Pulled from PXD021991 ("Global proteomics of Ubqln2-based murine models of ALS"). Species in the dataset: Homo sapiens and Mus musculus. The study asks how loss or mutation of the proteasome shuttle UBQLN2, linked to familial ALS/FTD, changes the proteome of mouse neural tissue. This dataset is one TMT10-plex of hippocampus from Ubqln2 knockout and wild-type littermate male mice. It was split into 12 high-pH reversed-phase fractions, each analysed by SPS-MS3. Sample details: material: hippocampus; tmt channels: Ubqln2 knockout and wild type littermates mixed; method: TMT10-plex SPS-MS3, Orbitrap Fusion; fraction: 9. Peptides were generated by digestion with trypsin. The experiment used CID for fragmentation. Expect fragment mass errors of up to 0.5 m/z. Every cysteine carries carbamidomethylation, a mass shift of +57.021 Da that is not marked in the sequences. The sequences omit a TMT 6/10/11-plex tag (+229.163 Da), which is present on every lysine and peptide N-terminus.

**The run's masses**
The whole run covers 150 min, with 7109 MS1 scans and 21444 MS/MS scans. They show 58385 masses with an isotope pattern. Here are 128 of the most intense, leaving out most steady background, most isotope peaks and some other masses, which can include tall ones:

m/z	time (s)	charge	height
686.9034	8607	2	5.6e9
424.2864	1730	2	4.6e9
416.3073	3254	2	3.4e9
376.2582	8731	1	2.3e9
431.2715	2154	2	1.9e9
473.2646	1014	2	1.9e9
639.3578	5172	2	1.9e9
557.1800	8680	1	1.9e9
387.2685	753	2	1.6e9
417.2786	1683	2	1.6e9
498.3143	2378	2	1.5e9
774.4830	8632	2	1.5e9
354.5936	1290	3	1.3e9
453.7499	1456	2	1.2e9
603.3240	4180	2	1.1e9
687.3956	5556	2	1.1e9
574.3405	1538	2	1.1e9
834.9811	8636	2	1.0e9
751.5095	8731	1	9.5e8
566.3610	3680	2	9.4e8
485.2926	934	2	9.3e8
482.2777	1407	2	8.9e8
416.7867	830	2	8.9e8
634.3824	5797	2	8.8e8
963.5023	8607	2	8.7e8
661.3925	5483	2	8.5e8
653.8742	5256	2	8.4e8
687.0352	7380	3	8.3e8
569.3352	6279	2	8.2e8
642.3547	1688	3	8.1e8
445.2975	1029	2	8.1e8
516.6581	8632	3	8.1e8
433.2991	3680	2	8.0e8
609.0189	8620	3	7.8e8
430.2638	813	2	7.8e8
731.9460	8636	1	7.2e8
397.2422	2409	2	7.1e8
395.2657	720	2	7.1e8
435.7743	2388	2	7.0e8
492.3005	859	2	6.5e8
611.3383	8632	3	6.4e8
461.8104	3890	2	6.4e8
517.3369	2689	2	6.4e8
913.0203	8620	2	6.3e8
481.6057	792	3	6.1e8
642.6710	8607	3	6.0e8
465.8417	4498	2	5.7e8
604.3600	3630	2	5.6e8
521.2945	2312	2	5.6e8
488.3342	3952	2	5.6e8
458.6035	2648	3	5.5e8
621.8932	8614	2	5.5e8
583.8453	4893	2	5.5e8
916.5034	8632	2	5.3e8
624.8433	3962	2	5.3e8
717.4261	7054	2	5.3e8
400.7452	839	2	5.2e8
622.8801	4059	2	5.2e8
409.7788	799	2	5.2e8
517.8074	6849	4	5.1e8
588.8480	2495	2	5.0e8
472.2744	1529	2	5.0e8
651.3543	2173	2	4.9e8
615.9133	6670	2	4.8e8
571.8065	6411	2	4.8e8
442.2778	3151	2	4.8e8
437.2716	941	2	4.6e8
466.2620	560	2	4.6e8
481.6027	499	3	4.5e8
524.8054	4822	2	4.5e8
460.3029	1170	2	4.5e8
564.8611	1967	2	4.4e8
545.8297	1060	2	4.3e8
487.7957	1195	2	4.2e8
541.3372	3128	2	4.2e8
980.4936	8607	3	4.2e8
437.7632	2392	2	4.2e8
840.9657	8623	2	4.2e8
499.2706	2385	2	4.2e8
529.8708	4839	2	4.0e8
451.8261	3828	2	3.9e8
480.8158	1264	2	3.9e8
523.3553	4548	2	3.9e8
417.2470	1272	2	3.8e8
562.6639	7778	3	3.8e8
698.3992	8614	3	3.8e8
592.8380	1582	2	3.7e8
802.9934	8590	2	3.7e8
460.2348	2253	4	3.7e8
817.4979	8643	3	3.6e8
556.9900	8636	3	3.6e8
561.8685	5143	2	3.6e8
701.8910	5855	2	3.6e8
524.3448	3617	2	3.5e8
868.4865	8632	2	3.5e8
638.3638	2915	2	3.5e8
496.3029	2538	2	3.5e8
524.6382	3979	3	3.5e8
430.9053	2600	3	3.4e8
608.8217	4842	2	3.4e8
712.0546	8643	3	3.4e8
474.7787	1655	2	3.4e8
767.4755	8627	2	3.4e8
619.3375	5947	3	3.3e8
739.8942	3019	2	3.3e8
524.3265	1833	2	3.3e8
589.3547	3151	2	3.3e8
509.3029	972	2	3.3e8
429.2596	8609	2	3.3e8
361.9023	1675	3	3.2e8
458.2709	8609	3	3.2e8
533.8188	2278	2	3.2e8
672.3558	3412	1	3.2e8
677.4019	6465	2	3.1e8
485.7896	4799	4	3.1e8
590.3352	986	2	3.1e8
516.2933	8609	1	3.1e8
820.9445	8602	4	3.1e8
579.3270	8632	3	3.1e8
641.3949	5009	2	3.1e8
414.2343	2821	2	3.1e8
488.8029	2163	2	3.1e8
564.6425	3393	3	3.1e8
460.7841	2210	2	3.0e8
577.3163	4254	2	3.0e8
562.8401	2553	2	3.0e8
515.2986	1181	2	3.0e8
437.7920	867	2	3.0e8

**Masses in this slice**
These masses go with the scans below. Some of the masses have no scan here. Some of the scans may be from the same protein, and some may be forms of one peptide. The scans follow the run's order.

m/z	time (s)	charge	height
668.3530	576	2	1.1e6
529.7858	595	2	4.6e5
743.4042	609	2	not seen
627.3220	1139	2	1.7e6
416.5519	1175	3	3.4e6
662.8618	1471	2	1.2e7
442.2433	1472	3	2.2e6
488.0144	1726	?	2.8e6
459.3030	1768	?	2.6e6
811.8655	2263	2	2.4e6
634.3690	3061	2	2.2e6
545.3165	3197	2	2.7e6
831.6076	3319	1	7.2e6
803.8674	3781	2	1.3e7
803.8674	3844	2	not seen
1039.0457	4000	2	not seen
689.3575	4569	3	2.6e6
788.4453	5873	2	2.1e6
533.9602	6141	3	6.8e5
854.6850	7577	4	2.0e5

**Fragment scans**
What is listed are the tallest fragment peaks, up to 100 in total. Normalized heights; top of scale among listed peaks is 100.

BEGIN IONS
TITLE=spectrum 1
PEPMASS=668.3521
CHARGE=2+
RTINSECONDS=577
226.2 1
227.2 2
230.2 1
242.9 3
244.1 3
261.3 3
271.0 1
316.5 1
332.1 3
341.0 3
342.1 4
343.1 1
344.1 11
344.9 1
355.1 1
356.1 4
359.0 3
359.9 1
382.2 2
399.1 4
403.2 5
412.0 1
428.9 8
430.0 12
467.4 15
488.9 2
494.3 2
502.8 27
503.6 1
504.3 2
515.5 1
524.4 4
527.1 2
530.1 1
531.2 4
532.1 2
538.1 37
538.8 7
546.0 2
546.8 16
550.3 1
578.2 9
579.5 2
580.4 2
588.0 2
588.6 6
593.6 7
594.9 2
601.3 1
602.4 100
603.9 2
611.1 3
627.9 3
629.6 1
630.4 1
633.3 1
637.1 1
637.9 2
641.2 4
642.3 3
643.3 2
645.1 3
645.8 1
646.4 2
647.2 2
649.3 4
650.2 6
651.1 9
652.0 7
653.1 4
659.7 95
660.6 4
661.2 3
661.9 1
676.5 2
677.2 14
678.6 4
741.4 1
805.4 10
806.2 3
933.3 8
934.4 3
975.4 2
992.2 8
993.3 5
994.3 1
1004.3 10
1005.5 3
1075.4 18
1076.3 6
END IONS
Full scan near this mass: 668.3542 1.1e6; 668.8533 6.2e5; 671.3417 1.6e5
Peaks accounted for: y3 +AQN (332.1), y5 +QA (531.2), y9 (992.2), b1 +N (344.1), b3 +PH (578.2), b4 +V (677.2), b5 +Q (805.4), b6 +Q (933.3), b6++ (467.4), b7 +A (1004.3), b7++ (502.8), b8 +A (1075.4), b8++ (538.1), b9++ +Q (602.4), y2-H2O (242.9), y6-H2O (641.2), a4 (649.3), precursor-H2O++ (659.7), y5 M+1 (532.1), b5 M+1 (806.2), b6 M+1 (934.4), y9 M+1 (993.3), b7 M+1 (1005.5), b8 M+1 (1076.3)
Call: NPHVQQAAQN
Estimated probability: 99%
Other possibilities: nothing close

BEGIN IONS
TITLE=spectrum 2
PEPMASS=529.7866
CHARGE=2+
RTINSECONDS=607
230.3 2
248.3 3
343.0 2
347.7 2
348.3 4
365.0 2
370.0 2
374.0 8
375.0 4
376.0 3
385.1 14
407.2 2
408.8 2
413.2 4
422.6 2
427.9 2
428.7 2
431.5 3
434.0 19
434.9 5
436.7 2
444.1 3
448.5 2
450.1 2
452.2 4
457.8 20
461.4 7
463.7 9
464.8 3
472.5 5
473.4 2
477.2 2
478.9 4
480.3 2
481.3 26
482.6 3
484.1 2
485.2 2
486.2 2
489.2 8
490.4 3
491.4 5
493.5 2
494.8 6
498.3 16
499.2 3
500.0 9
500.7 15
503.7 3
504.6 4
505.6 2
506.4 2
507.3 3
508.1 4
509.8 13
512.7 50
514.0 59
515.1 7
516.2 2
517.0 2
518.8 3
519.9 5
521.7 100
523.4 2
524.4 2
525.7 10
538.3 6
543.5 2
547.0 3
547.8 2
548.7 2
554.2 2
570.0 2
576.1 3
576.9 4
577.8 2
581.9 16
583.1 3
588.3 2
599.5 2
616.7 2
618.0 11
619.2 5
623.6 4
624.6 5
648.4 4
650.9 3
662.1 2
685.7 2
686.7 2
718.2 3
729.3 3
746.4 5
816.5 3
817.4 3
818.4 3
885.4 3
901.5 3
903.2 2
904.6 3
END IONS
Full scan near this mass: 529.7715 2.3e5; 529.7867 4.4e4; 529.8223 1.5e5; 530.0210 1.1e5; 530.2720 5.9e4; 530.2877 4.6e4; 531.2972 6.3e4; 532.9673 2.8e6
Peaks accounted for: no ion series assigned
Call: none found

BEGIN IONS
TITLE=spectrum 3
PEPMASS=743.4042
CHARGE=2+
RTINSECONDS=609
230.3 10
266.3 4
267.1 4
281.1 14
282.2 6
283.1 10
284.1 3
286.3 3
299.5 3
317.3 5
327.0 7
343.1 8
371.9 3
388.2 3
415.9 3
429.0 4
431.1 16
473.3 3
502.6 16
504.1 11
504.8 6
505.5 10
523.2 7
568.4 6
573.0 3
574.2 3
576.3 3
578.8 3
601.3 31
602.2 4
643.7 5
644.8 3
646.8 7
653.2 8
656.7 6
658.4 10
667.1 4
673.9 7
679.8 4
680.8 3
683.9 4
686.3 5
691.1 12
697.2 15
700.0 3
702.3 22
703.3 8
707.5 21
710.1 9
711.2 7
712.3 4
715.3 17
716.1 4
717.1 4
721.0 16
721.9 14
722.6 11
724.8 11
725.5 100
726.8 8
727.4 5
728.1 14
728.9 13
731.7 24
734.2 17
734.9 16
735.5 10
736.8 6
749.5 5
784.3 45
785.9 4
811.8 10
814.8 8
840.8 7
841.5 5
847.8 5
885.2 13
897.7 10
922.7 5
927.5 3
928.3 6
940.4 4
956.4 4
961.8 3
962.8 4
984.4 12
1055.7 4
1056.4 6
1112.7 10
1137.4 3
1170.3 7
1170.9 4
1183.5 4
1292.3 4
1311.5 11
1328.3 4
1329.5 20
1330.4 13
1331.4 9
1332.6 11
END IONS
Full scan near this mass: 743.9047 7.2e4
Peaks accounted for: y6 (784.3), y8 +VT (984.4), b5 (601.3), b6 +T (702.3), b8 +PQ (927.5), b10 +QQ (1183.5), b11 +Q (1311.5), y3 or b3 (431.1), precursor-H2O++ (734.2), b5 M+1 (602.2), b6 M+1 (703.3)
Call: SGGAVTPQQQQR
Estimated probability: 99%
Other possibilities: nothing close

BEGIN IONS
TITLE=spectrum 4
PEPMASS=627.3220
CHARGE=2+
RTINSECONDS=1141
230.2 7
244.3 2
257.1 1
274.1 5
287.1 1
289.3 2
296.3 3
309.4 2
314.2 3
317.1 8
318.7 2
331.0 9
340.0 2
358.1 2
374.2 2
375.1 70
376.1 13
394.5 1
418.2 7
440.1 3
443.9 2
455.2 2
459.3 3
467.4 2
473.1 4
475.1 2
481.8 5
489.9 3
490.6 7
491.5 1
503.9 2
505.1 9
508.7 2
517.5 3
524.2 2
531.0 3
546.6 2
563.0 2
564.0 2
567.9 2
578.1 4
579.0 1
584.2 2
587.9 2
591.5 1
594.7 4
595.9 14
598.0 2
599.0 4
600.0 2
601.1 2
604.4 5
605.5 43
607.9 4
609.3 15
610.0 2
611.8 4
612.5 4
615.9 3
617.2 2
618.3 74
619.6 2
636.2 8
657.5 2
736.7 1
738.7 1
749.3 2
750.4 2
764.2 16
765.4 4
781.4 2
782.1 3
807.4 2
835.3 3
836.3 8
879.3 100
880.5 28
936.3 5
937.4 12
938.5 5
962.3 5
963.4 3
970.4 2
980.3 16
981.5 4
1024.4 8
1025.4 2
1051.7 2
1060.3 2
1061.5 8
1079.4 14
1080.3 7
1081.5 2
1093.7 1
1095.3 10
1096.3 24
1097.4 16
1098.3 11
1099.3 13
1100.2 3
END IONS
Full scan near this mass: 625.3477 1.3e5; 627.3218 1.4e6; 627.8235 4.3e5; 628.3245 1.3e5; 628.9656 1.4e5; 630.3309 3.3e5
Peaks accounted for: y2 +VR (274.1), y7 (836.3), y8 +T (937.4), b1 +S (317.1), b2 +T (418.2), b3 +S (505.1), b4 +M (636.2), b5 +Q (764.2), b6 +D (879.3), b7 +T (980.3), b8 +V (1079.4), y3-NH3 (358.1), y4-NH3 (473.1), y5-NH3 (601.1), b7-H2O (962.3), b8-H2O (1061.5), y3 or y6++ (375.1), y8 M+1 (938.5), b7 M+1 (981.5), b8 M+1 (1080.3)
Call: STSMQDTVR
Estimated probability: 99%
Other possibilities: nothing close

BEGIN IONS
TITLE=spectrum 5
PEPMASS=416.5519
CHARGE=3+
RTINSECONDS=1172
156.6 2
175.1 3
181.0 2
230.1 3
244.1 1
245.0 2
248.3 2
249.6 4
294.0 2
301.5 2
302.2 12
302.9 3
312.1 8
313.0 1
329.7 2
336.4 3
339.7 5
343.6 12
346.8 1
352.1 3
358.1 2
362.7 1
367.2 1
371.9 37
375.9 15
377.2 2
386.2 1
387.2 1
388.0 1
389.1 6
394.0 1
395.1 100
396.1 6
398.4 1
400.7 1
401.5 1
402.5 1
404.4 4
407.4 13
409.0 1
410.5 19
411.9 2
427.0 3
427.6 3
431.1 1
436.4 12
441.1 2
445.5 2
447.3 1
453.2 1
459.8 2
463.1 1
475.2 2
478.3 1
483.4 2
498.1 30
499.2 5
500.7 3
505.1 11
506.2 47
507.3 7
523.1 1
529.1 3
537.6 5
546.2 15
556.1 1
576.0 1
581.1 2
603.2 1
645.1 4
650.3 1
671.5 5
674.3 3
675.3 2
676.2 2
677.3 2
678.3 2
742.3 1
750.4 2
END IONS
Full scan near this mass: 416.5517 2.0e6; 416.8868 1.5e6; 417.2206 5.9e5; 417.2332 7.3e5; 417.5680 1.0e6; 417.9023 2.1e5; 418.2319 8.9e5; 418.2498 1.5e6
Peaks accounted for: y1 +R (175.1), y2 +H (312.1), y2++ (156.6), y4 +GE (498.1), y4++ (249.6), y5 +M[Oxidation] (645.1), y6++ +P (371.9), b2 +IY (506.2), b3++ +P (302.2), b4++ +M[Oxidation] (375.9), b5-H2O++ (395.1), precursor-H2O+++ (410.5), y4 M+1 (499.2), b2 M+1 (507.3)
Call: IYPM[Oxidation]GEHR
Estimated probability: 99%
Other possibilities: nothing close

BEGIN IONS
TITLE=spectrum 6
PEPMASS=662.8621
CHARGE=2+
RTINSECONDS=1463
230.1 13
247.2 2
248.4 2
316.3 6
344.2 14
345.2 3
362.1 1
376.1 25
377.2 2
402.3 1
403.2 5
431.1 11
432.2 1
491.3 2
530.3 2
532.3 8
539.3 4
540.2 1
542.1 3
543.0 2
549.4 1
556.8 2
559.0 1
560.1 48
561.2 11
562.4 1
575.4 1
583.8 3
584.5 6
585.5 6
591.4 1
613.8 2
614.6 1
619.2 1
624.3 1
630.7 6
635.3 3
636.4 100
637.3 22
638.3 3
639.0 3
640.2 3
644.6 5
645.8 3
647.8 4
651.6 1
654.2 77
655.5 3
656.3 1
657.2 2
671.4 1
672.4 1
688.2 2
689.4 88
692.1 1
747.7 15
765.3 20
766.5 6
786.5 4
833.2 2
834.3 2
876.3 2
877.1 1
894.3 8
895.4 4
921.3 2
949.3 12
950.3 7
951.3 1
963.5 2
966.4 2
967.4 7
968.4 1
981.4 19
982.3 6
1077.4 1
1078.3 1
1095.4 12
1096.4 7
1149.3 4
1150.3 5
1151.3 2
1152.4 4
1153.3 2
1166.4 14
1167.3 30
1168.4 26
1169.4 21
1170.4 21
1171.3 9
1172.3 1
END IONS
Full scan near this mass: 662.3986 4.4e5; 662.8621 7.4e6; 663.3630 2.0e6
Peaks accounted for: y1 +K (376.1), y2 +Y (539.3), y3 +P (636.4), y4 +E (765.3), y5 +E (894.3), y6 +S (981.4), b1 +N (344.2), b2 +S (431.1), b3 +E (560.1), b6 +EPY (949.3), y5-H2O (876.3), y6-H2O (963.5), b3-H2O (542.1), a2 (403.2), a3 (532.3), a6 (921.3), precursor-H2O++ (654.2), y1 M+1 (377.2), b2 M+1 (432.2), y2 M+1 (540.2), b3 M+1 (561.2), y3 M+1 (637.3), y5-H2O M+1 (877.1), y5 M+1 (895.4), b6 M+1 (950.3), y6 M+1 (982.3)
Call: NSEEPYK
Estimated probability: 99%
Other possibilities: nothing close

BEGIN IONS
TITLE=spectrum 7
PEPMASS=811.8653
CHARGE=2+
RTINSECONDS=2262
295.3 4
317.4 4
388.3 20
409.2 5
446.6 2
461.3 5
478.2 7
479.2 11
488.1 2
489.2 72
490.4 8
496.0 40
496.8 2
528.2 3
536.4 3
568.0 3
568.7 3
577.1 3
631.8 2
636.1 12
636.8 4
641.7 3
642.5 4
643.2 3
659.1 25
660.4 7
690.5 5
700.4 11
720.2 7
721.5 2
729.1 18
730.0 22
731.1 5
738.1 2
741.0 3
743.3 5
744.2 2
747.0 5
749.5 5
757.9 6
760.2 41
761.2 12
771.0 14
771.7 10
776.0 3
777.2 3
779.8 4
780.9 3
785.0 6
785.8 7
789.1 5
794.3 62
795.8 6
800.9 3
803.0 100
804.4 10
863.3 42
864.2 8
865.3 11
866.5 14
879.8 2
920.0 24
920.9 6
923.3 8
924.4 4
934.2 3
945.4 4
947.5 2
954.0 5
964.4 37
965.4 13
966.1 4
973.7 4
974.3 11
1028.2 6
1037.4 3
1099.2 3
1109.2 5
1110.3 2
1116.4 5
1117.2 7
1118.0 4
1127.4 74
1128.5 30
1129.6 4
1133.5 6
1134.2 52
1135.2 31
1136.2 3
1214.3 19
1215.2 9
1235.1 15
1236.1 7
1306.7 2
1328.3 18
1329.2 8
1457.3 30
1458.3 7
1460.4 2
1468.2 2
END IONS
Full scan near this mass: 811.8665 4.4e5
Peaks accounted for: y4 (496.0), y5 +Y (659.1), y6 +T (760.2), y7 +Y (923.3), y8 +N (1037.4), y9 +P (1134.2), b2 +SA (388.3), b3 +T (489.2), b5 +PN (700.4), b6 +Y (863.3), b7 +T (964.4), b8 +Y (1127.4), y9-H2O (1116.4), precursor-H2O++ (803.0), y4 M+1 (496.8), y6 M+1 (761.2), b6 M+1 (864.2), y7 M+1 (924.4), b7 M+1 (965.4), b8 M+1 (1128.5), y9 M+1 (1135.2)
Call: SATPNYTYSNEM[Oxidation]
Estimated probability: 99%
Other possibilities: nothing close

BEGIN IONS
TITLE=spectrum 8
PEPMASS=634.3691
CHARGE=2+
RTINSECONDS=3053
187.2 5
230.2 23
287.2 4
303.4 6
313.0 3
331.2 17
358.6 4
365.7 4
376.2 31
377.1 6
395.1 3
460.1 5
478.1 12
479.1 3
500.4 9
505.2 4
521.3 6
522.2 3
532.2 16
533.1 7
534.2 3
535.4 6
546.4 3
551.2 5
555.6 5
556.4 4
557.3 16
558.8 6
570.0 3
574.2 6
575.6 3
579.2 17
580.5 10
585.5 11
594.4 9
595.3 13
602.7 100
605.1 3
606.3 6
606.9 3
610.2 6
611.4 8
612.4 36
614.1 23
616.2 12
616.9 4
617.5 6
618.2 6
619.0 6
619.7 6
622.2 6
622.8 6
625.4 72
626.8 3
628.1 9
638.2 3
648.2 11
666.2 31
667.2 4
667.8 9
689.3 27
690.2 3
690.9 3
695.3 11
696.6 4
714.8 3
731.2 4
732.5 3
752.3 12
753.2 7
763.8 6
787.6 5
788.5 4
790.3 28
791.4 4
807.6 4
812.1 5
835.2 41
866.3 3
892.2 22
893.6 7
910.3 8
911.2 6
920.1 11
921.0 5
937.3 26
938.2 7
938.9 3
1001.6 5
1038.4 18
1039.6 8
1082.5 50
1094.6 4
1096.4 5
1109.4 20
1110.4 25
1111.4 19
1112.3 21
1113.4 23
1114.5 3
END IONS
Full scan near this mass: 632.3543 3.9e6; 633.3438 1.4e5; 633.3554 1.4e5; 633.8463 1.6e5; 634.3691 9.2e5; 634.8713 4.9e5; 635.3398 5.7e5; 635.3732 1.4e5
Peaks accounted for: y1 +K (376.2), y2 +E (505.2), y4 +SP (689.3), y5 +T (790.3), y6 +F (937.3), b1 +T (331.2), b2 +F (478.1), b3 +T (579.2), b4 +S (666.2), b6 +PE (892.2), b4-H2O (648.2), a3 (551.2), precursor-H2O++ (625.4), y1 M+1 (377.1), b2 M+1 (479.1), b4 M+1 (667.2), y4 M+1 (690.2), y5 M+1 (791.4), y6 M+1 (938.2)
Call: TFTSPEK
Estimated probability: 98%
Other possibilities: nothing close

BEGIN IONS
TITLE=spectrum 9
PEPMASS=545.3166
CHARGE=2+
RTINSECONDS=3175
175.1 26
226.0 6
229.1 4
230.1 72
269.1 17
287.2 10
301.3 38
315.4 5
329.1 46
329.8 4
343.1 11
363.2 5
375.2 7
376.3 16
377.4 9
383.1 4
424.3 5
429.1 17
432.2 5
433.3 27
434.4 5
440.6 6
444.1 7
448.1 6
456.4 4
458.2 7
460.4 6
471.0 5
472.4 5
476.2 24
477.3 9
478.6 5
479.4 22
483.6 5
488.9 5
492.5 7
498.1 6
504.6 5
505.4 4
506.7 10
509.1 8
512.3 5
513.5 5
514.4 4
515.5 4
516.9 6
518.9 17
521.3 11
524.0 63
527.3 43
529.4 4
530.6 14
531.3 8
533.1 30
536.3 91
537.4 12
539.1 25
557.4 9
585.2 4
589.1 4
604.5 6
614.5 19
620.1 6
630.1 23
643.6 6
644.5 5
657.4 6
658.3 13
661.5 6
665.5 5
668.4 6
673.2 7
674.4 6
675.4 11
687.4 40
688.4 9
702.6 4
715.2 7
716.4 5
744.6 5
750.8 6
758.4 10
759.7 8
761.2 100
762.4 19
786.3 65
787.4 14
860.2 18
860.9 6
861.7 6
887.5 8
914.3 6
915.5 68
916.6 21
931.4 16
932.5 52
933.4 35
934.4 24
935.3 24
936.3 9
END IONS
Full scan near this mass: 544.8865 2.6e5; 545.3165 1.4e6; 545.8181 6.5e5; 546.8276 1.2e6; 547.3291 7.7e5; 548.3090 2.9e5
Peaks accounted for: y1 +R (175.1), y5 (557.4), y7 +FG (761.2), b1 +V (329.1), b2 +F (476.2), b3 +G (533.1), b4 +P (630.1), b5 +G (687.4), b6 +V (786.3), b7 +E (915.5), y5-H2O (539.1), b2-H2O (458.2), a1 (301.3), precursor-H2O++ (536.3), b2 M+1 (477.3), b5 M+1 (688.4), b6 M+1 (787.4), b7 M+1 (916.6)
Call: VFGPGVER
Estimated probability: 90%
Other possibilities: nothing close

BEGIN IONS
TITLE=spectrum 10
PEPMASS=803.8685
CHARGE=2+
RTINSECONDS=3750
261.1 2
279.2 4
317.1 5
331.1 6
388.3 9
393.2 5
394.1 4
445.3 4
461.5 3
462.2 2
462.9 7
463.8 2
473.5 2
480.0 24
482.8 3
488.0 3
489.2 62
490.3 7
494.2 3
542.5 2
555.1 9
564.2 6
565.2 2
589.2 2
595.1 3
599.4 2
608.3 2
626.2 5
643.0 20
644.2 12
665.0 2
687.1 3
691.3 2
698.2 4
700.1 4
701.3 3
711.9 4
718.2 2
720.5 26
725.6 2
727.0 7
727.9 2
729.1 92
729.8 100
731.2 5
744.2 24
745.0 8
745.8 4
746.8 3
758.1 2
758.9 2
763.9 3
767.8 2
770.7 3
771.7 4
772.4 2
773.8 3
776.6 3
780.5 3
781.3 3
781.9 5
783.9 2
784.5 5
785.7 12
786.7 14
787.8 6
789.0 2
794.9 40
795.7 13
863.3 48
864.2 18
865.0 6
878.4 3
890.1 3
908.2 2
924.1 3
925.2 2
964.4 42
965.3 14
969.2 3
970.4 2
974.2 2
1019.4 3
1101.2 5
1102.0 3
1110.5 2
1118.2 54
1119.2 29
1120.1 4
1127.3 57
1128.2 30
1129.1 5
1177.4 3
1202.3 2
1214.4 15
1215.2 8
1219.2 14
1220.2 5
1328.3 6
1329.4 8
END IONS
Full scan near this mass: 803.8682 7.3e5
Against scan 7, this peptide measures about 15.99 Da lighter. Recurring here: scan 7's b2, b3, b5, b6, b7 and b8. Moved by the same mass: that scan's y4 to 480.0, y5 to 643.0, y6 to 744.2, y9 to 1118.2.
Peaks accounted for: y3 +NEM (393.2), y4 +S (480.0), y5 +Y (643.0), y6 +T (744.2), y9 +PNY (1118.2), y10 +T (1219.2), b1 +S (317.1), b2 +A (388.3), b3 +T (489.2), b5 +PN (700.1), b6 +Y (863.3), b7 +T (964.4), b8 +Y (1127.3), b9 +S (1214.4), y9-NH3 (1101.2), precursor-H2O++ (794.9), b3 M+1 (490.3), y6 M+1 (745.0), b6 M+1 (864.2), b7 M+1 (965.3), y9 M+1 (1119.2), b8 M+1 (1128.2), y10 M+1 (1220.2)
Call: SATPNYTYSNEM
Estimated probability: 99%
Other possibilities: nothing close

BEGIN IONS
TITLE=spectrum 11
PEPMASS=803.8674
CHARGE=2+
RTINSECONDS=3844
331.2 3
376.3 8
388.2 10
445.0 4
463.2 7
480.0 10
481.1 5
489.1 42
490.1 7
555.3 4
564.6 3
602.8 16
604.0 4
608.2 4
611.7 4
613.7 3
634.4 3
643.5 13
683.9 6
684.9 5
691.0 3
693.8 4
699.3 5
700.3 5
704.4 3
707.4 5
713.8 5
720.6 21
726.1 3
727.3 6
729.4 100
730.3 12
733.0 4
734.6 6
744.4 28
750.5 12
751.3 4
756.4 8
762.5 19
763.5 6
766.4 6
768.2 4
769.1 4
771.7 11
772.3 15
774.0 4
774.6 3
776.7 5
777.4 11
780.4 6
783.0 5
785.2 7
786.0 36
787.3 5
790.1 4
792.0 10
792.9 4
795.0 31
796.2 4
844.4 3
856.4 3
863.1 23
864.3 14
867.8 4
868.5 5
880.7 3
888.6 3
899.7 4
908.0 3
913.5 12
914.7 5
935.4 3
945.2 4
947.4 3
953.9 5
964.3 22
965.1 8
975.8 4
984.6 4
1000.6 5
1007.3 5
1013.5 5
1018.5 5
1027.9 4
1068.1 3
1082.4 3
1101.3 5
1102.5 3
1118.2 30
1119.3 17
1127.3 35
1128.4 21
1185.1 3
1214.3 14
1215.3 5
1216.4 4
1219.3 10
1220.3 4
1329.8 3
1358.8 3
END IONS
Same precursor as scan 10, but 2 min later. The peaks in common include that scan's b3, b6, b7, b8, b9, y4, y9 and y10.
Peaks accounted for: y4 (480.0), y9 (1118.2), y10 +T (1219.3), b2 +SA (388.2), b3 +T (489.1), b6 +PNY (863.1), b7 +T (964.3), b8 +Y (1127.3), b9 +S (1214.3), y6-H2O (726.1), y9-NH3 (1101.3), precursor-H2O++ (795.0), b3 M+1 (490.1), b6 M+1 (864.3), y9-NH3 M+1 (1102.5), y9 M+1 (1119.3), b8 M+1 (1128.4), b9 M+1 (1215.3), y10 M+1 (1220.3)
Call: SATPNYTYSNEM
Estimated probability: 99%
Other possibilities: nothing close

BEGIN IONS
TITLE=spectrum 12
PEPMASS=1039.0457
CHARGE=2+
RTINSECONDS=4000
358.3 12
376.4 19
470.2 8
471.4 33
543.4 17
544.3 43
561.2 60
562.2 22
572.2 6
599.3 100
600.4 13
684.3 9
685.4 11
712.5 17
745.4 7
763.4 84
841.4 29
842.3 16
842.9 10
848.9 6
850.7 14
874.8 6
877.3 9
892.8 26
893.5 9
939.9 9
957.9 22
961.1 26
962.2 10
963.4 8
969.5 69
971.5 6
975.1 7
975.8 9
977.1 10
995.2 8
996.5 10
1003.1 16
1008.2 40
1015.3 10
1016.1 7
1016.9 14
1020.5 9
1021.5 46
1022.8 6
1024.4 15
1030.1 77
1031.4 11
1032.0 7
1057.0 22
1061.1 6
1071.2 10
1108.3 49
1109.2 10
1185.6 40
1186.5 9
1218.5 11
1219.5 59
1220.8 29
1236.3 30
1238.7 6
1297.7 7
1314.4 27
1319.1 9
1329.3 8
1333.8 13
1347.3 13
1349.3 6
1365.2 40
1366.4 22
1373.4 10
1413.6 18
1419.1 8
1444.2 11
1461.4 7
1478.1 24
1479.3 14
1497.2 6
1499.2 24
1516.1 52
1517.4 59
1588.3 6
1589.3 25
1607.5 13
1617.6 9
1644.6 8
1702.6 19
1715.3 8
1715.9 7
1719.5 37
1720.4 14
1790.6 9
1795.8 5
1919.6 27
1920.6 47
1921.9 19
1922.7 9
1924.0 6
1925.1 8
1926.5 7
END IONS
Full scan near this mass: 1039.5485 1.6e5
Peaks accounted for: y1 +K (376.4), y3 +QG (561.2), y5 +SD (763.4), y7 +EE (1021.5), y8 +S (1108.3), y9 +Q (1236.3), y13 (1719.5), y14 +A (1790.6), b2 +GA (358.3), b3 +L (471.4), b4 +Q (599.3), b5 +I (712.5), b6 +E (841.4), b7 +Q (969.5), b9 +SE (1185.6), b10 +E (1314.4), b13 +SDQ (1644.6), y3-H2O (543.4), y5-H2O (745.4), y9-H2O (1218.5), y11-NH3 (1461.4), b10-NH3 (1297.7), a5 (684.3), precursor-H2O++ (1030.1), y3 M+1 (562.2), b4 M+1 (600.4), b6 M+1 (842.3), y8 M+1 (1109.2), b9 M+1 (1186.5), y13 M+1 (1720.4)
Call: GALQIEQSEESDQGK
Estimated probability: 99%
Other possibilities: nothing close

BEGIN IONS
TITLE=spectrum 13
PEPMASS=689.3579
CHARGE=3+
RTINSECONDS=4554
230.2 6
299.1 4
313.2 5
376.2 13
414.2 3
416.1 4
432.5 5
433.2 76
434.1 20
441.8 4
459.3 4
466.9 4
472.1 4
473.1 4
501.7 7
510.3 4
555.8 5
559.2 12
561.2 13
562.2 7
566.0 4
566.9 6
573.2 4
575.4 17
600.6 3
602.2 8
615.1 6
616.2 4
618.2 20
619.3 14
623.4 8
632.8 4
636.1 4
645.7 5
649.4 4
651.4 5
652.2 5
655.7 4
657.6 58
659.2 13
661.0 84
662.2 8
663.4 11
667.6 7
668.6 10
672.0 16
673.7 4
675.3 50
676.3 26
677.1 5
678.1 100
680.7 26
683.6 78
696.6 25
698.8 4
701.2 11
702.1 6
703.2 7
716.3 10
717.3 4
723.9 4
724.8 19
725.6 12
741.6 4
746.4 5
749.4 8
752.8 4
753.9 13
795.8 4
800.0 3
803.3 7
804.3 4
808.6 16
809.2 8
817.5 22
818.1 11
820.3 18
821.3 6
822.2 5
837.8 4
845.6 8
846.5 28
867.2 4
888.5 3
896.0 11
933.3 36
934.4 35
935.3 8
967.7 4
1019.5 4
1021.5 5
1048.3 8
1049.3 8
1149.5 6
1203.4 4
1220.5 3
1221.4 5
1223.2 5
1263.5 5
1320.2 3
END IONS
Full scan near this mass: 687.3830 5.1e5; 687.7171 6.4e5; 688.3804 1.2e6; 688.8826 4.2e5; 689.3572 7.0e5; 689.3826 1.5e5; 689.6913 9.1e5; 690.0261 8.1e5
Peaks accounted for: y1 +K (376.2), y2 +G (433.2), y3 +Q (561.2), y4 +G (618.2), y5 +G (675.3), y6 +A (746.4), y8++ +NG (459.3), y12++ (659.2), b3 +DQE (602.2), b4 +F (749.4), b5 +A (820.3), b6 +I (933.3), b7 +D (1048.3), b8 +T (1149.5), b8++ (575.4), b9 +N (1263.5), b10++ +G (661.0), b11++ +A (696.6), b12++ +G (724.8), b14++ +GQ (817.5), precursor-H2O+++ (683.6), y2 M+1 (434.1), y5 M+1 (676.3), b5 M+1 (821.3)
Call: DQEFAIDTNGAGGQGK
Estimated probability: 99%
Other possibilities: nothing close

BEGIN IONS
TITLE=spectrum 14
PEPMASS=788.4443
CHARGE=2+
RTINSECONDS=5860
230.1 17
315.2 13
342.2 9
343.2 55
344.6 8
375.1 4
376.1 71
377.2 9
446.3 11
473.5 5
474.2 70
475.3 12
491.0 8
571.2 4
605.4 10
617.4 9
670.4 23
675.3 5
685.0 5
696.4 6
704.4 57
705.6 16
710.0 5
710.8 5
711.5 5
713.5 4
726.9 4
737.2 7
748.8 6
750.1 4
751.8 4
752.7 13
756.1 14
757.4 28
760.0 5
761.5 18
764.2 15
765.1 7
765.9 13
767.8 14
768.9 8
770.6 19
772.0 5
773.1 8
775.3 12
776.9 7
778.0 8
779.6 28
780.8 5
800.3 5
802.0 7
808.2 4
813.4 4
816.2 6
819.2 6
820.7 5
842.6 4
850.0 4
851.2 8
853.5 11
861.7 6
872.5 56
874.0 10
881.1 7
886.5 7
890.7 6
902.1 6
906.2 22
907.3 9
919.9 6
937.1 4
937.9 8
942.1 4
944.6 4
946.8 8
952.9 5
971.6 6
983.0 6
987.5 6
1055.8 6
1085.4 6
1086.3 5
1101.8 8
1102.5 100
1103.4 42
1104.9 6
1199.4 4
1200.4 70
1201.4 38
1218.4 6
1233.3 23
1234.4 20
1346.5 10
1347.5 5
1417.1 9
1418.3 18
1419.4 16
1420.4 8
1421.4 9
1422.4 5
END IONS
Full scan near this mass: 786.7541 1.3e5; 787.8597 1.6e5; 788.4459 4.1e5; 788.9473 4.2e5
Peaks accounted for: y1 +K (376.1), y2 +D (491.0), y3 +N (605.4), y4 +V (704.4), y5 +D (819.2), y6 +S (906.2), y8 +PV (1102.5), y9++ +M (617.4), b1 +L (343.2), b2 +M (474.2), b3 +P (571.2), b4 +V (670.4), b5 +S (757.4), b6 +D (872.5), b7 +V (971.6), b9 +ND (1200.4), y7-H2O (987.5), a1 (315.2), a2 (446.3), precursor-H2O++ (779.6), y1 M+1 (377.2), b2 M+1 (475.3), y6 M+1 (907.3), y8 M+1 (1103.4), b9 M+1 (1201.4)
Call: LMPVSDVNDK
Estimated probability: 99%
Other possibilities: nothing close

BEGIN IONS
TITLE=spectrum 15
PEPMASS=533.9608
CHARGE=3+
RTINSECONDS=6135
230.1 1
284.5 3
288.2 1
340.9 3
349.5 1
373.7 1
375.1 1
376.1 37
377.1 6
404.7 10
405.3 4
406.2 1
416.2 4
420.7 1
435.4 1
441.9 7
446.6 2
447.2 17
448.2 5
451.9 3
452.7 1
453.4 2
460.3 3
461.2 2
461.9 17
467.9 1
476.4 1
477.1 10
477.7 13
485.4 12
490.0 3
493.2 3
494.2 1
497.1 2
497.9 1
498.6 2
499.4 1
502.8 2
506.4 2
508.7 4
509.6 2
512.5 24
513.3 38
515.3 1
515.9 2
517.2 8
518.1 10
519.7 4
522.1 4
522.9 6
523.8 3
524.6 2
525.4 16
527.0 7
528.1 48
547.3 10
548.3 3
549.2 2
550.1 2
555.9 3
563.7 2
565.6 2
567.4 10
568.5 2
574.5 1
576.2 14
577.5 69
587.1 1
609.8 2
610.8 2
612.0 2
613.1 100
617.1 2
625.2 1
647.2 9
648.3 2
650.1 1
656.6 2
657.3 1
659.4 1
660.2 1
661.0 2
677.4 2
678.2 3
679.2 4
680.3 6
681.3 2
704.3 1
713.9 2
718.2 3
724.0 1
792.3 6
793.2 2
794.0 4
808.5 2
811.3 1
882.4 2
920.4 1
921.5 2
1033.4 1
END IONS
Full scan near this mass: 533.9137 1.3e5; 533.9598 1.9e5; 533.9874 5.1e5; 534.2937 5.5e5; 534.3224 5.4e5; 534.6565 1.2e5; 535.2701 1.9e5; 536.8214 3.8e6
Peaks accounted for: y3 +QLR (416.2), y4 +M (547.3), y5 +M (678.2), y6 +N (792.3), y8++ +LQ (517.2), b4 (680.3), b5++ +Q (404.7), b6++ +N (461.9), b7-H2O++ (518.1), precursor-H2O+++ (528.1), y4 M+1 (548.3), b4 M+1 (681.3), y6 M+1 (793.2)
Call: HTVLQNMMQLR
Estimated probability: 99%
Other possibilities: nothing close

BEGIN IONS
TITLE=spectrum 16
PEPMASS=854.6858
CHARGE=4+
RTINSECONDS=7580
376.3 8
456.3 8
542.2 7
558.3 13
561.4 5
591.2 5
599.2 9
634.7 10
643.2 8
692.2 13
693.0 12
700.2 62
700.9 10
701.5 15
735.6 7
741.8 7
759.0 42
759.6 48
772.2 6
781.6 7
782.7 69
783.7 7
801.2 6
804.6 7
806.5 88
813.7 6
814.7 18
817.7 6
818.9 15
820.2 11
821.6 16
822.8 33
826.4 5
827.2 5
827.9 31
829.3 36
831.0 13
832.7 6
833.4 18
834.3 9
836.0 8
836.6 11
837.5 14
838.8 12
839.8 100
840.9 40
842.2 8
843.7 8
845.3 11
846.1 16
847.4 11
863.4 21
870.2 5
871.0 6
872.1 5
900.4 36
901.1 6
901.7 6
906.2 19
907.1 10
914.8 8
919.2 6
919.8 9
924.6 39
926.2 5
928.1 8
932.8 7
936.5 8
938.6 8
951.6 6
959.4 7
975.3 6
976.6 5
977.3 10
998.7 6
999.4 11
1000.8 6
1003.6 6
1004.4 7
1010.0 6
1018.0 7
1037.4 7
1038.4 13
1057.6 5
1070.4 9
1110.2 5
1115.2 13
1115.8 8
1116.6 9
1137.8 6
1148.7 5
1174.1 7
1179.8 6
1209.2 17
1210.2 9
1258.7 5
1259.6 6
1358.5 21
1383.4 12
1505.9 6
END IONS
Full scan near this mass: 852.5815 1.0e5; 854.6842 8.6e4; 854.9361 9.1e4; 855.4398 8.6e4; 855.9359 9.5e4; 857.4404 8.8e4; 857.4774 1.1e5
Peaks accounted for: y4 (456.3), y6 +PM[Oxidation] (700.2), y7 +E (829.3), y8 +A (900.4), y9 +V (999.4), y10 +A (1070.4), y16++ (820.2), b16++ (924.6), b18++ +PM (1038.4), b22++ (1209.2), b23++ +V (1258.7), b25++ +AE (1358.5)
Call: LGAEEERPGTPELAPAPMQAAAVAEPM[Oxidation]PSPR
Estimated probability: 90%
Other possibilities: nothing close

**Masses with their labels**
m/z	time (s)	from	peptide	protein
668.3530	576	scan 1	NPHVQQAAQN	Scamp5
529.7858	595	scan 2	unassigned	-
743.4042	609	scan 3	SGGAVTPQQQQR	Adcy5
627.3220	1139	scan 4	STSMQDTVR	Shank3
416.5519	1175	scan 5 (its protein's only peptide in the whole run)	IYPM[Oxidation]GEHR	Chgb (rests on one peptide)
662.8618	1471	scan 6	NSEEPYK	Ptprd
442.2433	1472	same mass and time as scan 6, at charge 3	NSEEPYK	Ptprd
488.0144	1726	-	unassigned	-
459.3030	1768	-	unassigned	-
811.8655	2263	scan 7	SATPNYTYSNEM[Oxidation]	Scamp5
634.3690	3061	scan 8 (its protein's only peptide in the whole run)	TFTSPEK	Slain1 (rests on one peptide)
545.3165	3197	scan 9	VFGPGVER	Flnb
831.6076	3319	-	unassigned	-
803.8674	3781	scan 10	SATPNYTYSNEM	Scamp5
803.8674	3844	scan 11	SATPNYTYSNEM	Scamp5
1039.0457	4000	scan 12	GALQIEQSEESDQGK	Ptprd
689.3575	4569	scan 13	DQEFAIDTNGAGGQGK	Flnb
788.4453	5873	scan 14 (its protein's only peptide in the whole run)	LMPVSDVNDK	Ppat (rests on one peptide)
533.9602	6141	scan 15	HTVLQNMMQLR	Lrrc49
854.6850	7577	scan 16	LGAEEERPGTPELAPAPMQAAAVAEPM[Oxidation]PSPR	Shank3

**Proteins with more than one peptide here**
- Scans 1, 7, 10 and 11: 2 peptides of Secretory carrier-associated membrane protein 5 (Scamp5, Q9JKD3). These scans cover residues 197-206 and 224-235 of its 235 residues.
- Scans 4 and 16: 2 peptides of SH3 and multiple ankyrin repeat domains protein 3 (Shank3, Q4ACU6). These scans cover residues 799-807 and 1225-1255 of its 1730 residues.
- Scans 6 and 12: 2 peptides of Receptor-type tyrosine-protein phosphatase delta (Ptprd, Q64487). These scans cover residues 190-204 and 362-368 of its 1912 residues.
- Scans 9 and 13: 2 peptides of Filamin-B (Flnb, Q80X90). These scans cover residues 747-754 and 961-976 of its 2602 residues.